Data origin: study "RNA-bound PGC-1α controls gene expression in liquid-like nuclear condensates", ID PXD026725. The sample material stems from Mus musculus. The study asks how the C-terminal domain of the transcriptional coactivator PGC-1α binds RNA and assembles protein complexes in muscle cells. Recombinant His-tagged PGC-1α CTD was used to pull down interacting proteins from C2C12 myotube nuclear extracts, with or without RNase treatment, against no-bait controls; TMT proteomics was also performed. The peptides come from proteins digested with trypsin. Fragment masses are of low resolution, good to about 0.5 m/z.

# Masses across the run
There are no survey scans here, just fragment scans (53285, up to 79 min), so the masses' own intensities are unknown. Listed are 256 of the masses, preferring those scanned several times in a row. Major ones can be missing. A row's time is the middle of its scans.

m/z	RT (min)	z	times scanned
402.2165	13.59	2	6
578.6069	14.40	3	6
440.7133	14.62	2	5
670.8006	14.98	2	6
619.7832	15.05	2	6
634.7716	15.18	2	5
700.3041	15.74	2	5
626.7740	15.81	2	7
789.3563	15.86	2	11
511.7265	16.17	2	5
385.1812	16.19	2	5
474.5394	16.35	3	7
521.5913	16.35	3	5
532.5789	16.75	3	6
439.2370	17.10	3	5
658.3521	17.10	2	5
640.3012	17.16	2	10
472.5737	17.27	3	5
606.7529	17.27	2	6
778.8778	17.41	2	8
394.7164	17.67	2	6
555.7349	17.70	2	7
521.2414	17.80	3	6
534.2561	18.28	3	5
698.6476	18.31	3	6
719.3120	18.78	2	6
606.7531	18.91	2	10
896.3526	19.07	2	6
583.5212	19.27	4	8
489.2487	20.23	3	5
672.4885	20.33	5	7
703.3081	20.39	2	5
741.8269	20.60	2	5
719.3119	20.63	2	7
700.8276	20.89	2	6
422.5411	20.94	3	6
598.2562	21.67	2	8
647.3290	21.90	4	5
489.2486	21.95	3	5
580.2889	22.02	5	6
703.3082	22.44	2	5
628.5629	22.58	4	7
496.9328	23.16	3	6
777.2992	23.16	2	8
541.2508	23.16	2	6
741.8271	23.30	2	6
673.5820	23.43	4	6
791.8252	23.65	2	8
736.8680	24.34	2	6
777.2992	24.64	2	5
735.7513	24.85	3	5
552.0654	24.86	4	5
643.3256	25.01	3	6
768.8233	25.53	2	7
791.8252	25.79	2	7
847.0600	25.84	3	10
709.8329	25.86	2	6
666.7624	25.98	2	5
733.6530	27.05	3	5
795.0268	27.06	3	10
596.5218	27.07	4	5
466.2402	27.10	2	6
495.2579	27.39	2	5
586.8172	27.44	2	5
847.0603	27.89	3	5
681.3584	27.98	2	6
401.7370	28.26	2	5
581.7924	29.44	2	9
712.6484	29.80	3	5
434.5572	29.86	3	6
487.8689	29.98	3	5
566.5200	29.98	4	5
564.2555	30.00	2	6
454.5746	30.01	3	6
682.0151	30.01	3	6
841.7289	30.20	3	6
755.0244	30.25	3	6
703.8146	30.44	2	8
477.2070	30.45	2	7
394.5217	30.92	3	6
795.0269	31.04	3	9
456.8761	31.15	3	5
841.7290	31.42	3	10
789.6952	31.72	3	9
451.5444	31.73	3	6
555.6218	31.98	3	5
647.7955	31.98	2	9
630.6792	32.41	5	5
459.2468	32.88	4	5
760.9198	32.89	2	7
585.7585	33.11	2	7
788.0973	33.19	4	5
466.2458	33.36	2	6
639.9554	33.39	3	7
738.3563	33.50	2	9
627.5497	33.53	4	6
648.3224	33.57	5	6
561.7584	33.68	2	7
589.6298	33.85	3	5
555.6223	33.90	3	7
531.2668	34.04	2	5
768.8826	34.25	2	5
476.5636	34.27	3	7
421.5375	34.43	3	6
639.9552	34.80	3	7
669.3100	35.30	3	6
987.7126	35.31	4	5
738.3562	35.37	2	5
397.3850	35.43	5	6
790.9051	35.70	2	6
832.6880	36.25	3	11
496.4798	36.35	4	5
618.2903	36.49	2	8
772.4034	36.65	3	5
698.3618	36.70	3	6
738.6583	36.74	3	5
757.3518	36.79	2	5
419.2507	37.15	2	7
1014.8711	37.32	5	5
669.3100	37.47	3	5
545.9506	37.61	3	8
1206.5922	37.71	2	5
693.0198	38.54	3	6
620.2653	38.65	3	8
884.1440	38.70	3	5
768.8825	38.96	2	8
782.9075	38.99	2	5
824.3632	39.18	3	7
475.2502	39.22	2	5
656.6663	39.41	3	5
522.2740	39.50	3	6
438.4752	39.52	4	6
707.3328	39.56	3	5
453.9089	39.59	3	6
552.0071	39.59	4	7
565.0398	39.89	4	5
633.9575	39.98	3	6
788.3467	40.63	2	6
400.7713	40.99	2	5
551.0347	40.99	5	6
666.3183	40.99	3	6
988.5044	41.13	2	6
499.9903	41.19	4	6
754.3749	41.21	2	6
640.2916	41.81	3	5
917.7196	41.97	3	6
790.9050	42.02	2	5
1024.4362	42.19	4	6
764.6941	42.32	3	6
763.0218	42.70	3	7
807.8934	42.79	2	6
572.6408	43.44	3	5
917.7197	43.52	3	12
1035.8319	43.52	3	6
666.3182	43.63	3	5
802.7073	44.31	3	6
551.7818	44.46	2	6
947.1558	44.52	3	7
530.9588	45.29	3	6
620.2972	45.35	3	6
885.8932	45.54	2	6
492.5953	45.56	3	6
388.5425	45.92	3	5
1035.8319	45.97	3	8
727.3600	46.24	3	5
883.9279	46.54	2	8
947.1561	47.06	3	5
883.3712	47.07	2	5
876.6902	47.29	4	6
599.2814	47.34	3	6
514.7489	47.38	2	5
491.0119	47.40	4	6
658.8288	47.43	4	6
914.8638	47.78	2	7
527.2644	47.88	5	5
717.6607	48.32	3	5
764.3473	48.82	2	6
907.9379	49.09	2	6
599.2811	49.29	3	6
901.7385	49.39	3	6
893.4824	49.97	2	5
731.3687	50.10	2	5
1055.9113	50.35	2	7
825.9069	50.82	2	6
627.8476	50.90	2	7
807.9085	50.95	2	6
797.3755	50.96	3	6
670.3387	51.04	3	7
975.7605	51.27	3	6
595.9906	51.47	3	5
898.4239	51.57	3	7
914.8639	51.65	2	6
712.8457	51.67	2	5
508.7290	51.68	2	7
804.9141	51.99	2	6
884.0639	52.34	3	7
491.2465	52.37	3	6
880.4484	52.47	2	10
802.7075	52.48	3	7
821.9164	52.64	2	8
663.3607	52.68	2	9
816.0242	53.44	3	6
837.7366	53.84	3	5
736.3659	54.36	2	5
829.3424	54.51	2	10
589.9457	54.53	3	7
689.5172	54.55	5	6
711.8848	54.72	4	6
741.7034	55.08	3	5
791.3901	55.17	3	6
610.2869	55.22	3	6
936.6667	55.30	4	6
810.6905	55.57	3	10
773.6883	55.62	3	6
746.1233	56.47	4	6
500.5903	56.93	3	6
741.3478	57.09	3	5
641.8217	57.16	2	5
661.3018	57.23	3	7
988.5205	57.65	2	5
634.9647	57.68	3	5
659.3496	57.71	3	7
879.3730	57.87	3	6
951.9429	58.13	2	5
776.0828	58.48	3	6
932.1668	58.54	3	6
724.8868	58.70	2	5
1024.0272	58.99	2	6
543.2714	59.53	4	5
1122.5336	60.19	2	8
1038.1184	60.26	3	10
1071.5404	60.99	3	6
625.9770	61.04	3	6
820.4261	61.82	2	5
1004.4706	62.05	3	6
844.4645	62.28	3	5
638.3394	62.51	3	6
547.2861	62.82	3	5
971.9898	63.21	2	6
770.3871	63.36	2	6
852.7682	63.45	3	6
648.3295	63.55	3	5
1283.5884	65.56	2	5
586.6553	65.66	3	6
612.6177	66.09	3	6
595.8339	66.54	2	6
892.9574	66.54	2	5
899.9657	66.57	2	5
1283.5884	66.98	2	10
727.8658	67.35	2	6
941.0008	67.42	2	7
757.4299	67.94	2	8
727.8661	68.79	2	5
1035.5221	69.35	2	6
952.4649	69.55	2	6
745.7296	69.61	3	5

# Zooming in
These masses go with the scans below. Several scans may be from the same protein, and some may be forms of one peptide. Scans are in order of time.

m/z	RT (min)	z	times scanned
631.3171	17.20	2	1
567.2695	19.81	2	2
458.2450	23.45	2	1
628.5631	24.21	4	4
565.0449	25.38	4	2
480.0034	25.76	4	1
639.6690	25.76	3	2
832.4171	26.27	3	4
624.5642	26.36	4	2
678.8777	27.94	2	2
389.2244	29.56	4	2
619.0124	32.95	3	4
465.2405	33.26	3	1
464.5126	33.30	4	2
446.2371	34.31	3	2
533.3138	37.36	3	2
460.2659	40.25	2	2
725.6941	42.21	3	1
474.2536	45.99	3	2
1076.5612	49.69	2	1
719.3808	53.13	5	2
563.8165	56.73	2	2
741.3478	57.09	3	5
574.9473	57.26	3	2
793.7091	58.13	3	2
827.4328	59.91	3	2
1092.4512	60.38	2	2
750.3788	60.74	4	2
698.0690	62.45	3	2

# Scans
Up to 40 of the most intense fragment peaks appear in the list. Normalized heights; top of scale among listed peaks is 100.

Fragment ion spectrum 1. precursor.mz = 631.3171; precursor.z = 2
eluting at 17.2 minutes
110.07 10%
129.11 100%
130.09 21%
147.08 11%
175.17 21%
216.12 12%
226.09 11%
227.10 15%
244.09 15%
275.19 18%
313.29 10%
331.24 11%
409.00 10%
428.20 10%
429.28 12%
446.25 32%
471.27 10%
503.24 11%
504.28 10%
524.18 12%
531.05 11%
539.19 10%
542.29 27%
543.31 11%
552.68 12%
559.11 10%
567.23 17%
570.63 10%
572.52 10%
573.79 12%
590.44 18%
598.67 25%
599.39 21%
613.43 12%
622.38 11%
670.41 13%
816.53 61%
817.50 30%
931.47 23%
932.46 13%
Annotated peaks: 147.08: y1, 275.19: y2, 503.24: y4, 590.44: y5, 816.53: y7, 409.00: y7^2+, 931.47: y8, 573.79: y10^2+, 331.24: b3, 446.25: b4, 129.11: y1-18, 313.29: b3-18, 428.20: b4-18, 429.28: b4-17, 175.17: a2, 622.38: prec-18^2+, 817.50: y7 13C, 932.46: y8 13C
Rank 1: DSKDPESLDKK [high]

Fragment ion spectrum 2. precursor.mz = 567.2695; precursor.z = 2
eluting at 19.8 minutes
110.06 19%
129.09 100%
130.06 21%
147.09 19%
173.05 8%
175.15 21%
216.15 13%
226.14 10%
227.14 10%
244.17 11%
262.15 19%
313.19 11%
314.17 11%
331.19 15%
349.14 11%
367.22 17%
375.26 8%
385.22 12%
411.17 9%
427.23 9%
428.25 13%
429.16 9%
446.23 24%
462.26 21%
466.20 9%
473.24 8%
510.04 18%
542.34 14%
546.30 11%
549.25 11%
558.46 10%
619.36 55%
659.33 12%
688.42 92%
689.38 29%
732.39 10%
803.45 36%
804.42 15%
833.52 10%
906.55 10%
Compared with scan 1, the neutral mass is about 128.10 Da lighter. Recurring here: scan 1's b3, b4 and y1. Shifted by that mass, divided by the ion's charge: scan 1's y4 to 375.26 (y3 here), y5 to 462.26 (y4 here), y7 to 688.42 (y6 here), y8 to 803.45 (y7 here), y10^2+ to 510.04 (y9^2+ here).
Annotated peaks: 147.09: y1, 262.15: y2, 375.26: y3, 462.26: y4, 688.42: y6, 803.45: y7, 466.20: y8^2+, 510.04: y9^2+, 331.19: b3, 446.23: b4, 129.09: y1-18, 244.17: y2-18, 313.19: b3-18, 428.25: b4-18, 175.15: a2, 558.46: prec-18^2+, 689.38: y6 13C, 804.42: y7 13C
Rank 1: DSKDPESLDK [high]

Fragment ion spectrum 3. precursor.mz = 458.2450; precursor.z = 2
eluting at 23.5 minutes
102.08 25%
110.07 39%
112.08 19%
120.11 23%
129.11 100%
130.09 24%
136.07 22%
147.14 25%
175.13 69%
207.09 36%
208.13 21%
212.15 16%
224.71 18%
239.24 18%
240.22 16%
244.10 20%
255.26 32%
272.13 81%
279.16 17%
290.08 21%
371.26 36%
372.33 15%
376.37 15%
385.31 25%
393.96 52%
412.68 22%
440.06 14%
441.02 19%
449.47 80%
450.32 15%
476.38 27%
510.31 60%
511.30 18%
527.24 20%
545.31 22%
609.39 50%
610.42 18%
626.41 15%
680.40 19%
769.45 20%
Annotated peaks: 175.13: y1, 272.13: y2, 371.26: y3, 626.41: y5, 393.96: y6^2+, 290.08: b2, 545.31: b4, 510.31: y4-17, 609.39: y5-17, 769.45: y6-17, 102.08: a1, 527.24: b4-18 or y4, 449.47: prec-18^2+, 511.30: y4-17 13C, 610.42: y5-17 13C
Rank 1: EC[Carbamidomethyl]VRVPR [high]

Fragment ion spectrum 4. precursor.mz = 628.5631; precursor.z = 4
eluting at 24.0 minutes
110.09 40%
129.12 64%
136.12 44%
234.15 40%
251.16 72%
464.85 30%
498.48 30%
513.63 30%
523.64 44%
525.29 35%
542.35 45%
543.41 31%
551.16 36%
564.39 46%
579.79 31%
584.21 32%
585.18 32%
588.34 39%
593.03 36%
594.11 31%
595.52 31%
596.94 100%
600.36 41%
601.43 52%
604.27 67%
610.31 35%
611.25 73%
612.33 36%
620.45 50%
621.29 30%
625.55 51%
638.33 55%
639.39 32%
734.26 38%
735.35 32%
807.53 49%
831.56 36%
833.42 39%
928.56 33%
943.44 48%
Annotated peaks: 234.15: y2, 831.56: y8, 928.56: y9, 625.55: y17^3+, 251.16: b2, 638.33: b5, 611.25: b10^2+, 129.12: y1-18, 110.09: imm. H
Rank 1: LHEEEPPQNM[Oxidation]KPHPGSDKPLSK [fairly high]

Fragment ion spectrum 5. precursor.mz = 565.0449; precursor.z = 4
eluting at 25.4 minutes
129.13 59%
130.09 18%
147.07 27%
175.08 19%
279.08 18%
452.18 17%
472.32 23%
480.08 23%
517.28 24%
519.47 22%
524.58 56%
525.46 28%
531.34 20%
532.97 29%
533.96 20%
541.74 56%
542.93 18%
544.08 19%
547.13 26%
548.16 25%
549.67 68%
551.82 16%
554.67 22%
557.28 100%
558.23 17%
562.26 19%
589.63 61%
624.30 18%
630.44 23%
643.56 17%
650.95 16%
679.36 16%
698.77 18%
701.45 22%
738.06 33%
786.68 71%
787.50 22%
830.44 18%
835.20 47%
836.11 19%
Annotated peaks: 147.07: y1, 472.32: y4, 562.26: y10^2+, 738.06: y13^2+, 786.68: y14^2+, 835.20: y15^2+, 557.28: y15^3+, 589.63: y16^3+, 175.08: b2, 129.13: y1-18, 679.36: y6-18
Rank 1: SSSTEPPPPVRQEPAPKPNNK [fairly high]

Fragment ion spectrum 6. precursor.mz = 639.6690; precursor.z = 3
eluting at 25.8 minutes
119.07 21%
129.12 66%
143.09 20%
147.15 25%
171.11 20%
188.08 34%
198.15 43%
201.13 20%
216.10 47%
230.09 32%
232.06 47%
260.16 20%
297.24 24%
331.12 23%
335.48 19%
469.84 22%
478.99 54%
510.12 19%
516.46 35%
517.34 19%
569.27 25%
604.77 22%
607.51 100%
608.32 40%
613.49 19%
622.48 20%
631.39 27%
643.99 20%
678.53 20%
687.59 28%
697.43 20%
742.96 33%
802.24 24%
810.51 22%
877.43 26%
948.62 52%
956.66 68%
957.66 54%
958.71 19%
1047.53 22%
Annotated peaks: 147.15: y1, 260.16: y2, 516.46: y4, 956.66: y8, 478.99: y8^2+, 687.59: y13^2+, 802.24: y15^2+, 216.10: b2, 129.12: y1-18, 613.49: y5-18, 678.53: y13-18^2+, 198.15: b2-18, 297.24: b3-18, 188.08: a2, 631.39: b6 or y5, 643.99: b13^2+ or y12^2+, 877.43: b17-17^2+ or b17-18^2+
Rank 1: NTVTQSASGDPEVDKKIK [high]

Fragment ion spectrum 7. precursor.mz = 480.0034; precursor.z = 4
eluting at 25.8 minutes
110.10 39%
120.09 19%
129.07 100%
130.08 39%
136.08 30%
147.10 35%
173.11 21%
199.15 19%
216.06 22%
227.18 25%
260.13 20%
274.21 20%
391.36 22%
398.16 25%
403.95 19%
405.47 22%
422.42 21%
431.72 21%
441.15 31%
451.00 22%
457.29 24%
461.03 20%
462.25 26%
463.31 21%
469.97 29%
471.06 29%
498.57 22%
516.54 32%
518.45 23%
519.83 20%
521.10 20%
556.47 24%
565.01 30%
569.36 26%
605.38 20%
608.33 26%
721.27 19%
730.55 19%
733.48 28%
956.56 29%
The same neutral mass as scan 6, in a different charge state and at about the same time. Shared peaks include that scan's b2, y1, y2, y4 and y8.
Annotated peaks: 147.10: y1, 260.13: y2, 516.54: y4, 730.55: y6, 956.56: y8, 565.01: y10^2+, 608.33: y11^2+, 216.06: b2, 129.07: y1-18, 199.15: b2-17, 398.16: b4-18
Rank 1: NTVTQSASGDPEVDKKIK [high]

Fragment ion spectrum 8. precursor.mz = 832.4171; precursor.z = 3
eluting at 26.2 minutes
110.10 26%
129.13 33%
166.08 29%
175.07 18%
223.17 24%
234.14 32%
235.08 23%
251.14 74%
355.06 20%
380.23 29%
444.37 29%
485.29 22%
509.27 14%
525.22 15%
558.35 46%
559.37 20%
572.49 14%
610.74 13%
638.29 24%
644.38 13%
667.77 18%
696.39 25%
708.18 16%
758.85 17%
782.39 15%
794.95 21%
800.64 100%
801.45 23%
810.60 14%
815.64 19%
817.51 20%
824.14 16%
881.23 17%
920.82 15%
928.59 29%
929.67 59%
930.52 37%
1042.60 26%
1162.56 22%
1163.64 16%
Compared with scan 4, this peptide measures about 15.99 Da lighter. The peaks in common include that scan's b2, b5, y2 and y9.
Annotated peaks: 234.14: y2, 444.37: y4, 572.49: y5, 928.59: y9, 1162.56: y11, 881.23: y16^2+, 929.67: y17^2+, 794.95: y21^3+, 251.14: b2, 380.23: b3, 509.27: b4, 638.29: b5, 667.77: b11^2+, 129.13: y1-18, 223.17: a2, 110.10: imm. H, 1163.64: y11 13C
Rank 1: LHEEEPPQNMKPHPGSDKPLSK [fairly high]

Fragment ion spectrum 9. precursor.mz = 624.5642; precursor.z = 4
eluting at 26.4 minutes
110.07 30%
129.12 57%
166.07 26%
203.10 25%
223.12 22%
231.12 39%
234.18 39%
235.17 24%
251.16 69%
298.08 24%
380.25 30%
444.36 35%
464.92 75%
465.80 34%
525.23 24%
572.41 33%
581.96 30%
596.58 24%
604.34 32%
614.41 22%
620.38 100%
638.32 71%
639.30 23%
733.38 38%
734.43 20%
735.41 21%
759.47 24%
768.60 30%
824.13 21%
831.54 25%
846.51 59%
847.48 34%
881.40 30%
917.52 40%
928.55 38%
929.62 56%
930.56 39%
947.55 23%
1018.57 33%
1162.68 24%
The same neutral mass as scan 8, at another charge and at about the same time. Shared peaks include scan 8's b5, y2, y4, y5, y9, y11, y16^2+ and y17^2+.
Annotated peaks: 234.18: y2, 444.36: y4, 572.41: y5, 831.54: y8, 928.55: y9, 464.92: y9^2+, 1162.68: y11, 581.96: y11^2+, 768.60: y14^2+, 881.40: y16^2+, 929.62: y17^2+, 251.16: b2, 380.25: b3, 638.32: b5, 735.41: b6, 129.12: y1-18, 759.47: y14-18^2+, 223.12: a2 or y4^2+, 824.13: b14-18^2+ or y15-17^2+, 110.07: imm. H, 639.30: b5 13C
Rank 1: LHEEEPPQNMKPHPGSDKPLSK [high]

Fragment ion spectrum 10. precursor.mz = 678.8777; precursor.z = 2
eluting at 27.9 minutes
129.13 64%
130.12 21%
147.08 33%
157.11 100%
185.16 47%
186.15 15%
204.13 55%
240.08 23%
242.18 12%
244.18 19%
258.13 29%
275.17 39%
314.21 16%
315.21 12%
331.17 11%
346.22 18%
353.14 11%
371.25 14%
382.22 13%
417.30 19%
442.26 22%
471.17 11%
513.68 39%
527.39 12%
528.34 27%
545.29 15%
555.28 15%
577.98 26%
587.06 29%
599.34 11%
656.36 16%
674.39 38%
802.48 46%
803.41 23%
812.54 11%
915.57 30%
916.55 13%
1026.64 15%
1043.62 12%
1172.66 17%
Annotated peaks: 147.08: y1, 204.13: y2, 275.17: y3, 346.22: y4, 417.30: y5, 545.29: y6, 674.39: y7, 802.48: y8, 915.57: y9, 1043.62: y10, 1172.66: y11, 587.06: y11^2+, 185.16: b2, 314.21: b3, 442.26: b4, 555.28: b5, 812.54: b7, 129.13: y1-18, 258.13: y3-17, 528.34: y6-17, 656.36: y7-18, 1026.64: y10-17, 157.11: a2, 527.39: a5, 803.41: y8 13C, 916.55: y9 13C
Rank 1: AIEQLKEQAAAGK [high]

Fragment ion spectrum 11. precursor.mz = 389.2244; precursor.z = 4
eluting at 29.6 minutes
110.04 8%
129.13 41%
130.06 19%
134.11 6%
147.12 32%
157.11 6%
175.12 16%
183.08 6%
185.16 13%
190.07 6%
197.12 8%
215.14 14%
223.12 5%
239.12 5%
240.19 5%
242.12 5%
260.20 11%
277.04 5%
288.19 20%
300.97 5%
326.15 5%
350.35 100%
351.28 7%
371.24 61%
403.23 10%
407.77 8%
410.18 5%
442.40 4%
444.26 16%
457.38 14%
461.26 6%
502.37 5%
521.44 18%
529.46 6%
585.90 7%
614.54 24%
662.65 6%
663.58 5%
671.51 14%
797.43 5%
Annotated peaks: 175.12: y1, 444.26: y4, 350.35: y6^2+, 407.77: y7^2+, 457.38: y8^2+, 521.44: y9^2+, 585.90: y10^2+, 614.54: y11^2+, 671.51: y12^2+, 403.23: b11^3+, 157.11: y1-18, 797.43: y7-17, 185.16: a2
Rank 1: VLNGEKVDVRPATR [high]

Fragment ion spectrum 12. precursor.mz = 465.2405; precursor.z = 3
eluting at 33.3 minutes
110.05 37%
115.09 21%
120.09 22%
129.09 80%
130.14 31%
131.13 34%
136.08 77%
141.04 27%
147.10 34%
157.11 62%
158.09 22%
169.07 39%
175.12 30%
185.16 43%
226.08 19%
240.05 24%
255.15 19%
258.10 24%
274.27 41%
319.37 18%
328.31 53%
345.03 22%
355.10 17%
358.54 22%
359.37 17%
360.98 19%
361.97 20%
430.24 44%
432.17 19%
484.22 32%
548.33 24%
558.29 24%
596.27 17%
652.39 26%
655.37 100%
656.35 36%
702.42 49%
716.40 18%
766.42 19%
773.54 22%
Annotated peaks: 175.12: y1, 430.24: y4, 558.29: y5, 655.37: y6, 328.31: y6^2+, 596.27: y12^2+, 345.03: b4, 157.11: y1-18, 255.15: y2-17, 656.35: y6 13C
Rank 1: SDAAPTPVPQSAPR [high]

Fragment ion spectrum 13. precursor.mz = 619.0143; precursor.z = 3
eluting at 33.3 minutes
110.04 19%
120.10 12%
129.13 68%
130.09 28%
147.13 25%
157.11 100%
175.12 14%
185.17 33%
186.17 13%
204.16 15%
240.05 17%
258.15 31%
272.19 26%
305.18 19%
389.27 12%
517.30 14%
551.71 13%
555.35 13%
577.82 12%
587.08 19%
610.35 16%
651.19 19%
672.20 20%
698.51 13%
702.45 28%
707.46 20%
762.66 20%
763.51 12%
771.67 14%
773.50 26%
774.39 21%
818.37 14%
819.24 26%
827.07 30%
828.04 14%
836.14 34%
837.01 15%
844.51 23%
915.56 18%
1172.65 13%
Relative to scan 10, this peptide measures about 498.28 Da heavier. The peaks in common include scan 10's b2, b5 and y1. Shifted by that mass: scan 10's y2 to 702.45 (y6 here), y3 to 773.50 (y7 here), y4 to 844.51 (y8 here), y5 to 915.56 (y9 here), y7 to 1172.65 (y11 here).
Annotated peaks: 147.13: y1, 389.27: y3, 517.30: y4, 702.45: y6, 773.50: y7, 844.51: y8, 915.56: y9, 1172.65: y11, 587.08: y11^2+, 651.19: y12^2+, 707.46: y13^2+, 771.67: y14^2+, 836.14: y15^2+, 185.17: b2, 555.35: b5, 129.13: y1-18, 258.15: y2-18, 698.51: y13-18^2+, 762.66: y14-18^2+, 827.07: y15-18^2+, 157.11: a2
Rank 1: AIEQLKEQAAAGKQLEK [high]

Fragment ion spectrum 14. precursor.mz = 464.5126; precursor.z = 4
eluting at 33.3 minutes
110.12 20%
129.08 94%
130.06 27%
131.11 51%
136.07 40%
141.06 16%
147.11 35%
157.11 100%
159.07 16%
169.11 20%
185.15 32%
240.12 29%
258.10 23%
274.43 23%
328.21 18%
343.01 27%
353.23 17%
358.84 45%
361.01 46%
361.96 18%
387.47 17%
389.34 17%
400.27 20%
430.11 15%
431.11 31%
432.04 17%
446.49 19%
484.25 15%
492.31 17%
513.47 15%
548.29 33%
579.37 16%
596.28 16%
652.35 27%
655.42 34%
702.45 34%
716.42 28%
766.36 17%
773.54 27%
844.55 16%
Same neutral mass as scan 13, at another charge and at about the same time. The peaks in common include that scan's b2, y1, y3, y6, y7 and y8.
Annotated peaks: 147.11: y1, 389.34: y3, 702.45: y6, 773.54: y7, 387.47: y7^2+, 844.55: y8, 185.15: b2, 129.08: y1-18, 258.10: y2-18, 513.47: y10-18^2+, 157.11: a2
Rank 1: AIEQLKEQAAAGKQLEK [fairly high]

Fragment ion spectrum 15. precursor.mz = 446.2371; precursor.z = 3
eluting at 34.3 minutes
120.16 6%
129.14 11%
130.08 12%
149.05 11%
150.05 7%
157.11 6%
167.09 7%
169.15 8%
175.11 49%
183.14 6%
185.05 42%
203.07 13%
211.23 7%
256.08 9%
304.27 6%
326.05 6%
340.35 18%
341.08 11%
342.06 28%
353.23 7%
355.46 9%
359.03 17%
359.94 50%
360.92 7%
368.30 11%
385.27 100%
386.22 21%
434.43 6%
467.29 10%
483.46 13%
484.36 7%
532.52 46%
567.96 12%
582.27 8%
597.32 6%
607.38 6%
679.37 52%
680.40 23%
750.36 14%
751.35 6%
Annotated peaks: 175.11: y1, 385.27: y3, 597.32: y5, 434.43: y7^2+, 532.52: y9^2+, 355.46: y9^3+, 567.96: y10^2+, 203.07: b2, 582.27: b11^2+, 157.11: y1-18, 368.30: y3-17, 185.05: b2-18, 256.08: b3-18, 353.23: b4-18, 386.22: y3 13C
Rank 1: DSAPVRNPDPLR [high]

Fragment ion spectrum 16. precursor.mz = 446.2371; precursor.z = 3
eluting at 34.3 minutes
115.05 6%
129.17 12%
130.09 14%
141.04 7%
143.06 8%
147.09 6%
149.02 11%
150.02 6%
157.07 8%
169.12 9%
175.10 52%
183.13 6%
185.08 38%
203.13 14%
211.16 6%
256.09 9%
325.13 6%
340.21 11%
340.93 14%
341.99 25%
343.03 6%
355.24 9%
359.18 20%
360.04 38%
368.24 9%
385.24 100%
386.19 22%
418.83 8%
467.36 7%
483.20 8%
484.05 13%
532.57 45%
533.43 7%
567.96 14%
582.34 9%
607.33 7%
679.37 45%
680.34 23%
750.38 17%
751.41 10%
Same precursor as scan 15 and at about the same time. The peaks in common include scan 15's b2, y1, y3, y9^2+, y9^3+ and y10^2+.
Annotated peaks: 175.10: y1, 385.24: y3, 484.05: y8^2+, 532.57: y9^2+, 355.24: y9^3+, 567.96: y10^2+, 203.13: b2, 157.07: y1-18, 368.24: y3-17, 483.20: y4-17, 185.08: b2-18, 256.09: b3-18, 386.19: y3 13C
Rank 1: DSAPVRNPDPLR [high]

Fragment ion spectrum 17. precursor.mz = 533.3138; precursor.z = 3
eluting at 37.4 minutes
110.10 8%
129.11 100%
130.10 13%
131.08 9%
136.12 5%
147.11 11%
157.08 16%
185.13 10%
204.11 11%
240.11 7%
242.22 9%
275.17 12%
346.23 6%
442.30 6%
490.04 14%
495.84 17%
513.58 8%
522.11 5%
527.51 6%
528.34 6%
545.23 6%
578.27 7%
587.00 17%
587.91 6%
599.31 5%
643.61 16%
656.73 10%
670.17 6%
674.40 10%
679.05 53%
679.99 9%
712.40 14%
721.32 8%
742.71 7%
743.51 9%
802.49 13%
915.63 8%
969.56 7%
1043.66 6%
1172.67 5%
Against scan 10, this peptide measures about 241.18 Da heavier. Shared peaks include scan 10's y4, y6, y7, y8, y9, y10, y11 and y11^2+.
Annotated peaks: 147.11: y1, 204.11: y2, 275.17: y3, 346.23: y4, 545.23: y6, 674.40: y7, 802.49: y8, 915.63: y9, 1043.66: y10, 1172.67: y11, 587.00: y11^2+, 643.61: y12^2+, 679.05: y13^2+, 495.84: y14^3+, 242.22: b2, 157.08: b3^2+, 442.30: b12^3+, 129.11: y1-18
Rank 1: LKAIEQLKEQAAAGK [high]

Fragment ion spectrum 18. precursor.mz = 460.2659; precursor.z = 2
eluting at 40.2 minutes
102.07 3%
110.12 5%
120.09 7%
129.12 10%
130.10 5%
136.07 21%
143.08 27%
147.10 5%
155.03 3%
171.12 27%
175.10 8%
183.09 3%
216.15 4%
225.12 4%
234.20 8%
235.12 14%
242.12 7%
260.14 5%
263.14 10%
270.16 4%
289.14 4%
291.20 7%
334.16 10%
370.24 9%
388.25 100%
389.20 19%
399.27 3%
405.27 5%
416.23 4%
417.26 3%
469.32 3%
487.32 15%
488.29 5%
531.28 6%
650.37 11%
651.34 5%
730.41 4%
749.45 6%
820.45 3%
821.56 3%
Annotated peaks: 147.10: y1, 234.20: y2, 291.20: y3, 388.25: y4, 487.32: y5, 650.37: y6, 749.45: y7, 820.45: y8, 171.12: b2, 270.16: b3, 129.12: y1-18, 216.15: y2-18, 370.24: y4-18, 469.32: y5-18, 235.12: y5-18^2+, 143.08: a2, 242.12: a3, 405.27: a4, 136.07: imm. Y, 389.20: y4 13C, 488.29: y5 13C, 651.34: y6 13C
Rank 1: VAVYVPGSK [high]

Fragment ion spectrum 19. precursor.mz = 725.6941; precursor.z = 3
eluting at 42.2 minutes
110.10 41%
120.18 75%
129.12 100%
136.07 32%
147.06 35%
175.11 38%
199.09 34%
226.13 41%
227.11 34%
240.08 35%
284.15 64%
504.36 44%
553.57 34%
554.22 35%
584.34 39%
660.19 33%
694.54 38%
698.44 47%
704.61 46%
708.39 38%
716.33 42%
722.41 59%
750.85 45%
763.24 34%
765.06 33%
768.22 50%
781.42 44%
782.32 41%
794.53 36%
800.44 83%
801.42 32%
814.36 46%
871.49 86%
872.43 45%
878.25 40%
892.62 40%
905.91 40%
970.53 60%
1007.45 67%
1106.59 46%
Annotated peaks: 147.06: y1, 284.15: y2, 584.34: y5, 800.44: y7, 871.49: y8, 970.53: y9, 1007.45: b10, 504.36: b10^2+, 1106.59: b11, 554.22: b11^2+, 129.12: y1-18, 226.13: b3-18, 110.10: imm. H, 136.07: imm. Y, 801.42: y7 13C, 872.43: y8 13C
Rank 1: AN[Deamidated]GQSKGYAEVVVASENSVHK [fairly high]

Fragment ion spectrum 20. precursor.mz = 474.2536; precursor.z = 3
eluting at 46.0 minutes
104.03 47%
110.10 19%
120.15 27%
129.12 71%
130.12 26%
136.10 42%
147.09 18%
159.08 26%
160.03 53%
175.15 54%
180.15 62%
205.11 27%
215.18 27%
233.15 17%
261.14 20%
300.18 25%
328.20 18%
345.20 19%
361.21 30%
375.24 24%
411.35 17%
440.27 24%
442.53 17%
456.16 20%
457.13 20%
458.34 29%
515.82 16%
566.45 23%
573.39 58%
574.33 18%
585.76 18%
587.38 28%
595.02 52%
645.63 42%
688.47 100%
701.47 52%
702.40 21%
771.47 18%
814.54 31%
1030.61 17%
Annotated peaks: 175.15: y1, 361.21: y3, 573.39: y5, 701.47: y6, 814.54: y7, 1030.61: y9, 515.82: y9^2+, 566.45: y10^2+, 595.02: y11^2+, 645.63: y12^2+, 233.15: b2, 215.18: b2-18, 205.11: a2, 104.03: imm. M, 574.33: y5 13C, 702.40: y6 13C
Rank 1: MTGTSELKVLGER [high]

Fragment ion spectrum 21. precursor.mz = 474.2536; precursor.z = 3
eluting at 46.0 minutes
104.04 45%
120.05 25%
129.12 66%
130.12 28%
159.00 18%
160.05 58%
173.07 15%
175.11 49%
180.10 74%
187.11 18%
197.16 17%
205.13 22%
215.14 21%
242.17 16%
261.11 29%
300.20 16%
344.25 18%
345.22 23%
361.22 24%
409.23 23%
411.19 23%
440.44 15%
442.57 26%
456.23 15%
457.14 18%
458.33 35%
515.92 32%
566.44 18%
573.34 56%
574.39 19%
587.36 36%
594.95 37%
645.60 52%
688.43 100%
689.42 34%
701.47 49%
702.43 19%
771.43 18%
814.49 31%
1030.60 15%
Same precursor as scan 20 and at about the same time. Shared peaks include that scan's y5, y6, y7, y9, y9^2+, y10^2+, y11^2+ and y12^2+.
Annotated peaks: 175.11: y1, 361.22: y3, 573.34: y5, 701.47: y6, 814.49: y7, 1030.60: y9, 515.92: y9^2+, 566.44: y10^2+, 594.95: y11^2+, 645.60: y12^2+, 456.23: y4-18, 215.14: b2-18, 205.13: a2, 344.25: y9^3+ or y3-17, 104.04: imm. M, 574.39: y5 13C, 702.43: y6 13C
Rank 1: MTGTSELKVLGER [high]

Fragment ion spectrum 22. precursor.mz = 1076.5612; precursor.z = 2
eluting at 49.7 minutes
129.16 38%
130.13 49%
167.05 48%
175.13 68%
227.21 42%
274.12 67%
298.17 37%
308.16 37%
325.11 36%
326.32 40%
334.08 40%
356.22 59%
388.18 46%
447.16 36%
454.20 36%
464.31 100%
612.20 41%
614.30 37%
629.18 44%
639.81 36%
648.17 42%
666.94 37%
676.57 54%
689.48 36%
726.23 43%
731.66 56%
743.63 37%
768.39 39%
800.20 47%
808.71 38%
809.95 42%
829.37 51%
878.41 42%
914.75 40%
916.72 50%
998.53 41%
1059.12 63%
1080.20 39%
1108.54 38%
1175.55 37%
Annotated peaks: 175.13: y1, 274.12: y2, 629.18: y5, 829.37: y7, 308.16: b3, 464.31: b4, 878.41: b8, 1108.54: b10, 447.16: b4-17, 614.30: b6-18, 167.05: a2
Rank 1: GHLRPAVFTESQSLPEEVR [high]

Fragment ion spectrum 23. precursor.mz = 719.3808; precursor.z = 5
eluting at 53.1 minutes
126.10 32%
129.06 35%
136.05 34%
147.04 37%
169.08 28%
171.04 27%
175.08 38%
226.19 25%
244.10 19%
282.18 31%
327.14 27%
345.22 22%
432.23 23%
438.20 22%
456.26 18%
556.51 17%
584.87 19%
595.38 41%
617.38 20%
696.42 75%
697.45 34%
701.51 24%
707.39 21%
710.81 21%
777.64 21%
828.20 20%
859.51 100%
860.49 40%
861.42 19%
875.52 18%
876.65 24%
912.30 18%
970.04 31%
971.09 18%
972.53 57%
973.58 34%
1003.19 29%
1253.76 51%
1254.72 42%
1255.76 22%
Annotated peaks: 345.22: y3, 432.23: y4, 595.38: y5, 696.42: y6, 859.51: y7, 972.53: y8, 1253.76: y11, 777.64: y21^3+, 970.04: y26^3+, 912.30: b26^3+, 327.14: y3-18, 244.10: b3-18, 147.04: a2, 175.08: b2 or y1, 136.05: imm. Y, 697.45: y6 13C, 860.49: y7 13C, 973.58: y8 13C
Rank 1: SSSTEPPPPVRQEPAPKPNNKTPAILYTYSGLR [fairly high]

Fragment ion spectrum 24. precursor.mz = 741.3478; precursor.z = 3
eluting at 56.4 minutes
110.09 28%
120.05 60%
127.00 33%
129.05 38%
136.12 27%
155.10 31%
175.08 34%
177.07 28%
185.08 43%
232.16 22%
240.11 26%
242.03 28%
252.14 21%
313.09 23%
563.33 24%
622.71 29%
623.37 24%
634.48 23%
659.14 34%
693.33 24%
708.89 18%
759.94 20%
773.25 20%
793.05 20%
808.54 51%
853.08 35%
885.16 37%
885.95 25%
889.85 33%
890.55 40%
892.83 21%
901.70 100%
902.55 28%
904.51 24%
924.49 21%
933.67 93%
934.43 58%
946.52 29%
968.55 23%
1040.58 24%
Annotated peaks: 175.08: y1, 563.33: y4, 968.55: y7, 793.05: y13^2+, 885.16: y15^2+, 933.67: y16^2+, 622.71: y16^3+, 924.49: y16-18^2+, 185.08: b2-18, 242.03: b3-18, 232.16: a3, 120.05: imm. F
Rank 1: DSGPPPSTVSEAEFEEIM[Oxidation]KR [fairly high]

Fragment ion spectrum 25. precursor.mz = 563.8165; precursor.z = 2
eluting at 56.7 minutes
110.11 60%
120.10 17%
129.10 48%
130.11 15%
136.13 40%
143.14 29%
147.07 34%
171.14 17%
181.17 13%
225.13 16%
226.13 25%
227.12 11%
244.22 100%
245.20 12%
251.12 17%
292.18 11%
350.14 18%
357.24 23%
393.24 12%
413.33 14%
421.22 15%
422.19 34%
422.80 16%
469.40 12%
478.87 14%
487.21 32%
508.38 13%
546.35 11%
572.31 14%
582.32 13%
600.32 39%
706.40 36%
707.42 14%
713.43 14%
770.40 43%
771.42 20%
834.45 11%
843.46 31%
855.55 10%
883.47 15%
Annotated peaks: 147.07: y1, 244.22: y2, 357.24: y3, 706.40: y6, 843.46: y7, 422.19: y7^2+, 478.87: y8^2+, 171.14: b2, 421.22: b4, 508.38: b5, 770.40: b7, 883.47: b8, 129.10: y1-18, 226.13: y2-18, 143.14: a2, 393.24: a4, 110.11: imm. H, 120.10: imm. F, 707.42: y6 13C, 771.42: b7 13C
Rank 1: GLLHSFDLPK [high]

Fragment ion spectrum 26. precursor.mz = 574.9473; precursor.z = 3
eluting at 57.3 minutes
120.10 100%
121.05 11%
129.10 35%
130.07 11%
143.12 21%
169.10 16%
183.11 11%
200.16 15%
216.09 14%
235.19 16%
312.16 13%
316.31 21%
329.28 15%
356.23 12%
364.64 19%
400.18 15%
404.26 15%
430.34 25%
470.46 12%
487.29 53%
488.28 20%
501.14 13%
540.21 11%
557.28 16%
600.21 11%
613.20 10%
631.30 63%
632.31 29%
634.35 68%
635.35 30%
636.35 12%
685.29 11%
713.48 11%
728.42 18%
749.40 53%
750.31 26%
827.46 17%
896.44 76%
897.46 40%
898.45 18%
Annotated peaks: 329.28: y3, 430.34: y4, 487.29: y5, 634.35: y6, 749.40: y7, 896.44: y8, 356.23: b3, 631.30: b5, 316.31: b5^2+, 728.42: b6, 364.64: b6^2+, 827.46: b7, 200.16: a2, 120.10: imm. F, 488.28: y5 13C, 632.31: b5 13C, 635.35: y6 13C, 750.31: y7 13C, 897.46: y8 13C
Rank 1: NLKC[Carbamidomethyl]DPVFDFGTGPR [high]

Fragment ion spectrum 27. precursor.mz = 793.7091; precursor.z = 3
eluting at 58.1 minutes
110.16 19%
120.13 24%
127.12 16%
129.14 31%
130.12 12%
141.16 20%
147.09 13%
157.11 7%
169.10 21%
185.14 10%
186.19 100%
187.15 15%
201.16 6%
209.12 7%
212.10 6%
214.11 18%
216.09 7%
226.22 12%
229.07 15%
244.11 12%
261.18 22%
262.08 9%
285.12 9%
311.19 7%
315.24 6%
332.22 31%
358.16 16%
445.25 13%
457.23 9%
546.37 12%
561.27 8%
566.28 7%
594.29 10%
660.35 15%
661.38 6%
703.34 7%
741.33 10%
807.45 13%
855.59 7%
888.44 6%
Annotated peaks: 147.09: y1, 261.18: y2, 332.22: y3, 445.25: y4, 546.37: y5, 660.35: y6, 807.45: y7, 855.59: y14^2+, 214.11: b2, 129.14: y1-18, 244.11: y2-17, 315.24: y3-17, 566.28: y10-18^2+, 311.19: b3-17, 186.19: a2, 110.16: imm. H, 120.13: imm. F, 661.38: y6 13C
Rank 1: NVNNEVHFFENNNFNTIANK [fairly high]

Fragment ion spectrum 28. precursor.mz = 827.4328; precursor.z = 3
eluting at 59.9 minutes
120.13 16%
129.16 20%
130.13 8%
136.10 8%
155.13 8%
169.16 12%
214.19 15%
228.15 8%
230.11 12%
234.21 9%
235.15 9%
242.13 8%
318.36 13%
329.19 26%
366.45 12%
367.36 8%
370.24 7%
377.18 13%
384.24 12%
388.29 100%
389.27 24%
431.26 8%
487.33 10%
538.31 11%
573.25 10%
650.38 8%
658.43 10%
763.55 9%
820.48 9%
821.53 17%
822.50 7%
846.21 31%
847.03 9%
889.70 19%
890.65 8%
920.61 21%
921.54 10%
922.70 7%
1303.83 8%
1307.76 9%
Relative to scan 18, the neutral mass is about 1560.76 Da heavier. Shared peaks include that scan's y2, y4, y5, y6 and y8.
Annotated peaks: 234.21: y2, 388.29: y4, 487.33: y5, 650.38: y6, 820.48: y8, 1307.76: y12, 846.21: y16^2+, 889.70: y17^2+, 214.19: b2, 329.19: b3, 129.16: y1-18, 370.24: y4-18, 573.25: b5-17, 821.53: prec-18^3+, 120.13: imm. F, 136.10: imm. Y, 389.27: y4 13C
Rank 1: VNDFNLSPGTQPYKVAVYVPGSK [fairly high]

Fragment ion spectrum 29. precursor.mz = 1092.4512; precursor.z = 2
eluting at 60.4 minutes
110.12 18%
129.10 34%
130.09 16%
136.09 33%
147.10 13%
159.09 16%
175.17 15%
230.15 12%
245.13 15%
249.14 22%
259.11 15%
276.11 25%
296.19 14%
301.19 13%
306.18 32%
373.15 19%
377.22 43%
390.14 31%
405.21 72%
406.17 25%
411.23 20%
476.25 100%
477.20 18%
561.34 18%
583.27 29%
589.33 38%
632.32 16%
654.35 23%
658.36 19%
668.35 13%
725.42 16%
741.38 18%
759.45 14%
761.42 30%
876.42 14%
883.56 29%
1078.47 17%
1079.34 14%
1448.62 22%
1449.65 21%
Annotated peaks: 175.17: y1, 406.17: y3, 632.32: y5, 761.42: y6, 876.42: y7, 1078.47: y9, 1448.62: y12, 276.11: b2, 390.14: b3, 259.11: b2-17, 373.15: b3-17, 159.09: imm. W, 1079.34: y9 13C, 1449.65: y12 13C
Rank 1: M[Oxidation]QNWC[Carbamidomethyl]PSWSDDEIIC[Carbamidomethyl]AR [high]

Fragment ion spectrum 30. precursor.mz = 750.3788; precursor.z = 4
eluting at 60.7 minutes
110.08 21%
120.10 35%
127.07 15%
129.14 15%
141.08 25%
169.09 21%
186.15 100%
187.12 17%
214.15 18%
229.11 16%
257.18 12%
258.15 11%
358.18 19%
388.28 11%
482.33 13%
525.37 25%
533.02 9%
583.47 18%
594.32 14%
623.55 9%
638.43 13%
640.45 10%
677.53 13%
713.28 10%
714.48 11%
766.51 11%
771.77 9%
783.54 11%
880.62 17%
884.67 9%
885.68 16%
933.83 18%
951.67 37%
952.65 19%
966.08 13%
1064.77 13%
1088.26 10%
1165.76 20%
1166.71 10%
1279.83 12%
Relative to scan 27, this peptide measures about 619.38 Da heavier. Recurring here: scan 27's b2. Moved by the same mass: that scan's y1 to 766.51 (y6 here), y2 to 880.62 (y7 here), y3 to 951.67 (y8 here), y4 to 1064.77 (y9 here), y5 to 1165.76 (y10 here).
Annotated peaks: 388.28: y3, 525.37: y4, 638.43: y5, 766.51: y6, 880.62: y7, 951.67: y8, 1064.77: y9, 533.02: y9^2+, 1165.76: y10, 583.47: y10^2+, 1279.83: y11, 640.45: y11^2+, 214.15: b2, 129.14: y1-18, 257.18: y2-18, 186.15: a2, 110.08: imm. H, 120.10: imm. F, 952.65: y8 13C, 1166.71: y10 13C
Rank 1: NVNNEVHFFENNNFNTIANKLHLQK [fairly high]

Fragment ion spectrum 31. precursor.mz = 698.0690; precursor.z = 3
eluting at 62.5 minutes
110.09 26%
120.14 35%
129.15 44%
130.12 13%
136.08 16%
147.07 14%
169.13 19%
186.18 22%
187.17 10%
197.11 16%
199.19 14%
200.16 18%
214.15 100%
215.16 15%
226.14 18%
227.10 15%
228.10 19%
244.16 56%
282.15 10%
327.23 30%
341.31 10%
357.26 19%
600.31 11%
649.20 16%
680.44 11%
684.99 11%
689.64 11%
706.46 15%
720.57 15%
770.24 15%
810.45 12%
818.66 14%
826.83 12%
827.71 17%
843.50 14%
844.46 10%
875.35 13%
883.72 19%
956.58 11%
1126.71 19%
Compared with scan 25, the neutral mass is about 965.57 Da heavier. The peaks in common include scan 25's y1, y2, y3 and y7.
Annotated peaks: 147.07: y1, 244.16: y2, 357.26: y3, 843.50: y7, 956.58: y8, 1126.71: y10, 720.57: y13^2+, 770.24: y14^2+, 826.83: y15^2+, 883.72: y16^2+, 214.15: b2, 327.23: b3, 129.15: y1-18, 226.14: y2-18, 197.11: b2-17, 186.18: a2, 684.99: y12^2+ or b13-18^2+, 706.46: y6 or b7-18, 110.09: imm. H, 120.14: imm. F
Rank 1: VNIINVANKGLLHSFDLPK [high]

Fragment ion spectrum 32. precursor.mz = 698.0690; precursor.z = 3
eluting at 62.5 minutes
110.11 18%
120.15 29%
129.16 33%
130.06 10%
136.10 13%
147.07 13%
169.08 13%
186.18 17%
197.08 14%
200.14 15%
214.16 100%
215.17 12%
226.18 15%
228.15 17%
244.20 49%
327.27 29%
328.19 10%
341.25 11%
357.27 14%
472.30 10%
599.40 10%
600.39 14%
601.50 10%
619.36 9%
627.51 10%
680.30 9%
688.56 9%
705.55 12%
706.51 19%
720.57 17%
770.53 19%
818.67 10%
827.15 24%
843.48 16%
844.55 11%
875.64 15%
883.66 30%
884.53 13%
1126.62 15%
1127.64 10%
Same precursor as scan 31 and at about the same time. Recurring here: that scan's y1, y2, y3, y7, y10, y13^2+, y15^2+ and y16^2+.
Annotated peaks: 147.07: y1, 244.20: y2, 357.27: y3, 472.30: y4, 619.36: y5, 843.48: y7, 1126.62: y10, 720.57: y13^2+, 827.15: y15^2+, 883.66: y16^2+, 214.16: b2, 327.27: b3, 129.16: y1-18, 226.18: y2-18, 197.08: b2-17, 186.18: a2, 706.51: y6 or b7-18, 110.11: imm. H, 120.15: imm. F, 844.55: y7 13C, 1127.64: y10 13C
Rank 1: VNIINVANKGLLHSFDLPK [high]

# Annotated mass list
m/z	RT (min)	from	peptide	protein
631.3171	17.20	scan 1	DSKDPESLDKK	Map4
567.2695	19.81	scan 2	DSKDPESLDK	Map4
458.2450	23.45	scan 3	EC[Carbamidomethyl]VRVPR	Cpsf7
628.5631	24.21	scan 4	LHEEEPPQNM[Oxidation]KPHPGSDKPLSK	Eif2a
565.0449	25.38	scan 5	SSSTEPPPPVRQEPAPKPNNK	Cpsf7
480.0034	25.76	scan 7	NTVTQSASGDPEVDKKIK	Eif2a
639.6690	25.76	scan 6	NTVTQSASGDPEVDKKIK	Eif2a
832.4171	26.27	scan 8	LHEEEPPQNMKPHPGSDKPLSK	Eif2a
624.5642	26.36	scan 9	LHEEEPPQNMKPHPGSDKPLSK	Eif2a
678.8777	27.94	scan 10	AIEQLKEQAAAGK	Eif2a
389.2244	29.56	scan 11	VLNGEKVDVRPATR	Cpsf7
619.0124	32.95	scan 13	AIEQLKEQAAAGKQLEK	Eif2a
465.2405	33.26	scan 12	SDAAPTPVPQSAPR	Eif2a
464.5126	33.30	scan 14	AIEQLKEQAAAGKQLEK	Eif2a
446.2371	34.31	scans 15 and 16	DSAPVRNPDPLR	Map4
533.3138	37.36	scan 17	LKAIEQLKEQAAAGK	Eif2a
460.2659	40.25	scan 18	VAVYVPGSK	Eif2a
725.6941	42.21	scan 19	AN[Deamidated]GQSKGYAEVVVASENSVHK	Cpsf7
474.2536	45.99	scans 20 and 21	MTGTSELKVLGER	Map4
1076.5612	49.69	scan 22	GHLRPAVFTESQSLPEEVR	Map4
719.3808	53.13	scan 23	SSSTEPPPPVRQEPAPKPNNKTPAILYTYSGLR	Cpsf7
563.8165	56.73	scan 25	GLLHSFDLPK	Eif2a
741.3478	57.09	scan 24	DSGPPPSTVSEAEFEEIM[Oxidation]KR	Cpsf7
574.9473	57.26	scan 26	NLKC[Carbamidomethyl]DPVFDFGTGPR	Eif2a
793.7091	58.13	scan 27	NVNNEVHFFENNNFNTIANK	Eif2a
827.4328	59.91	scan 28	VNDFNLSPGTQPYKVAVYVPGSK	Eif2a
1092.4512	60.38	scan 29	M[Oxidation]QNWC[Carbamidomethyl]PSWSDDEIIC[Carbamidomethyl]AR	Eif2a
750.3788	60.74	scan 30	NVNNEVHFFENNNFNTIANKLHLQK	Eif2a
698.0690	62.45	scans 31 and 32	VNIINVANKGLLHSFDLPK	Eif2a

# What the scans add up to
- Scans 1, 2, 15, 16, 20, 21 and 22: 5 peptides of Microtubule-associated protein (Map4, A0A0G2JFH2). These scans cover residues 890-908, 933-944, 960-970 and 1041-1053 of its 1441 residues.
- Scans 3, 5, 11, 19, 23 and 24: 6 peptides of Cleavage and polyadenylation specificity factor subunit 7 (Cpsf7, Q8BTV2). These scans cover residues 46-78, 120-140, 149-162, 176-182 and 324-343 of its 471 residues.
- Scans 4, 6, 7, 8, 9, 10, 12, 13, 14, 17, 18, 25, 26, 27, 28, 29, 30, 31 and 32: 14 peptides of Eukaryotic translation initiation factor 2A (Eif2a, Q8BJW6). These scans cover residues 59-77, 128-192, 303-317, 461-482, 503-534 and 540-558 of its 581 residues.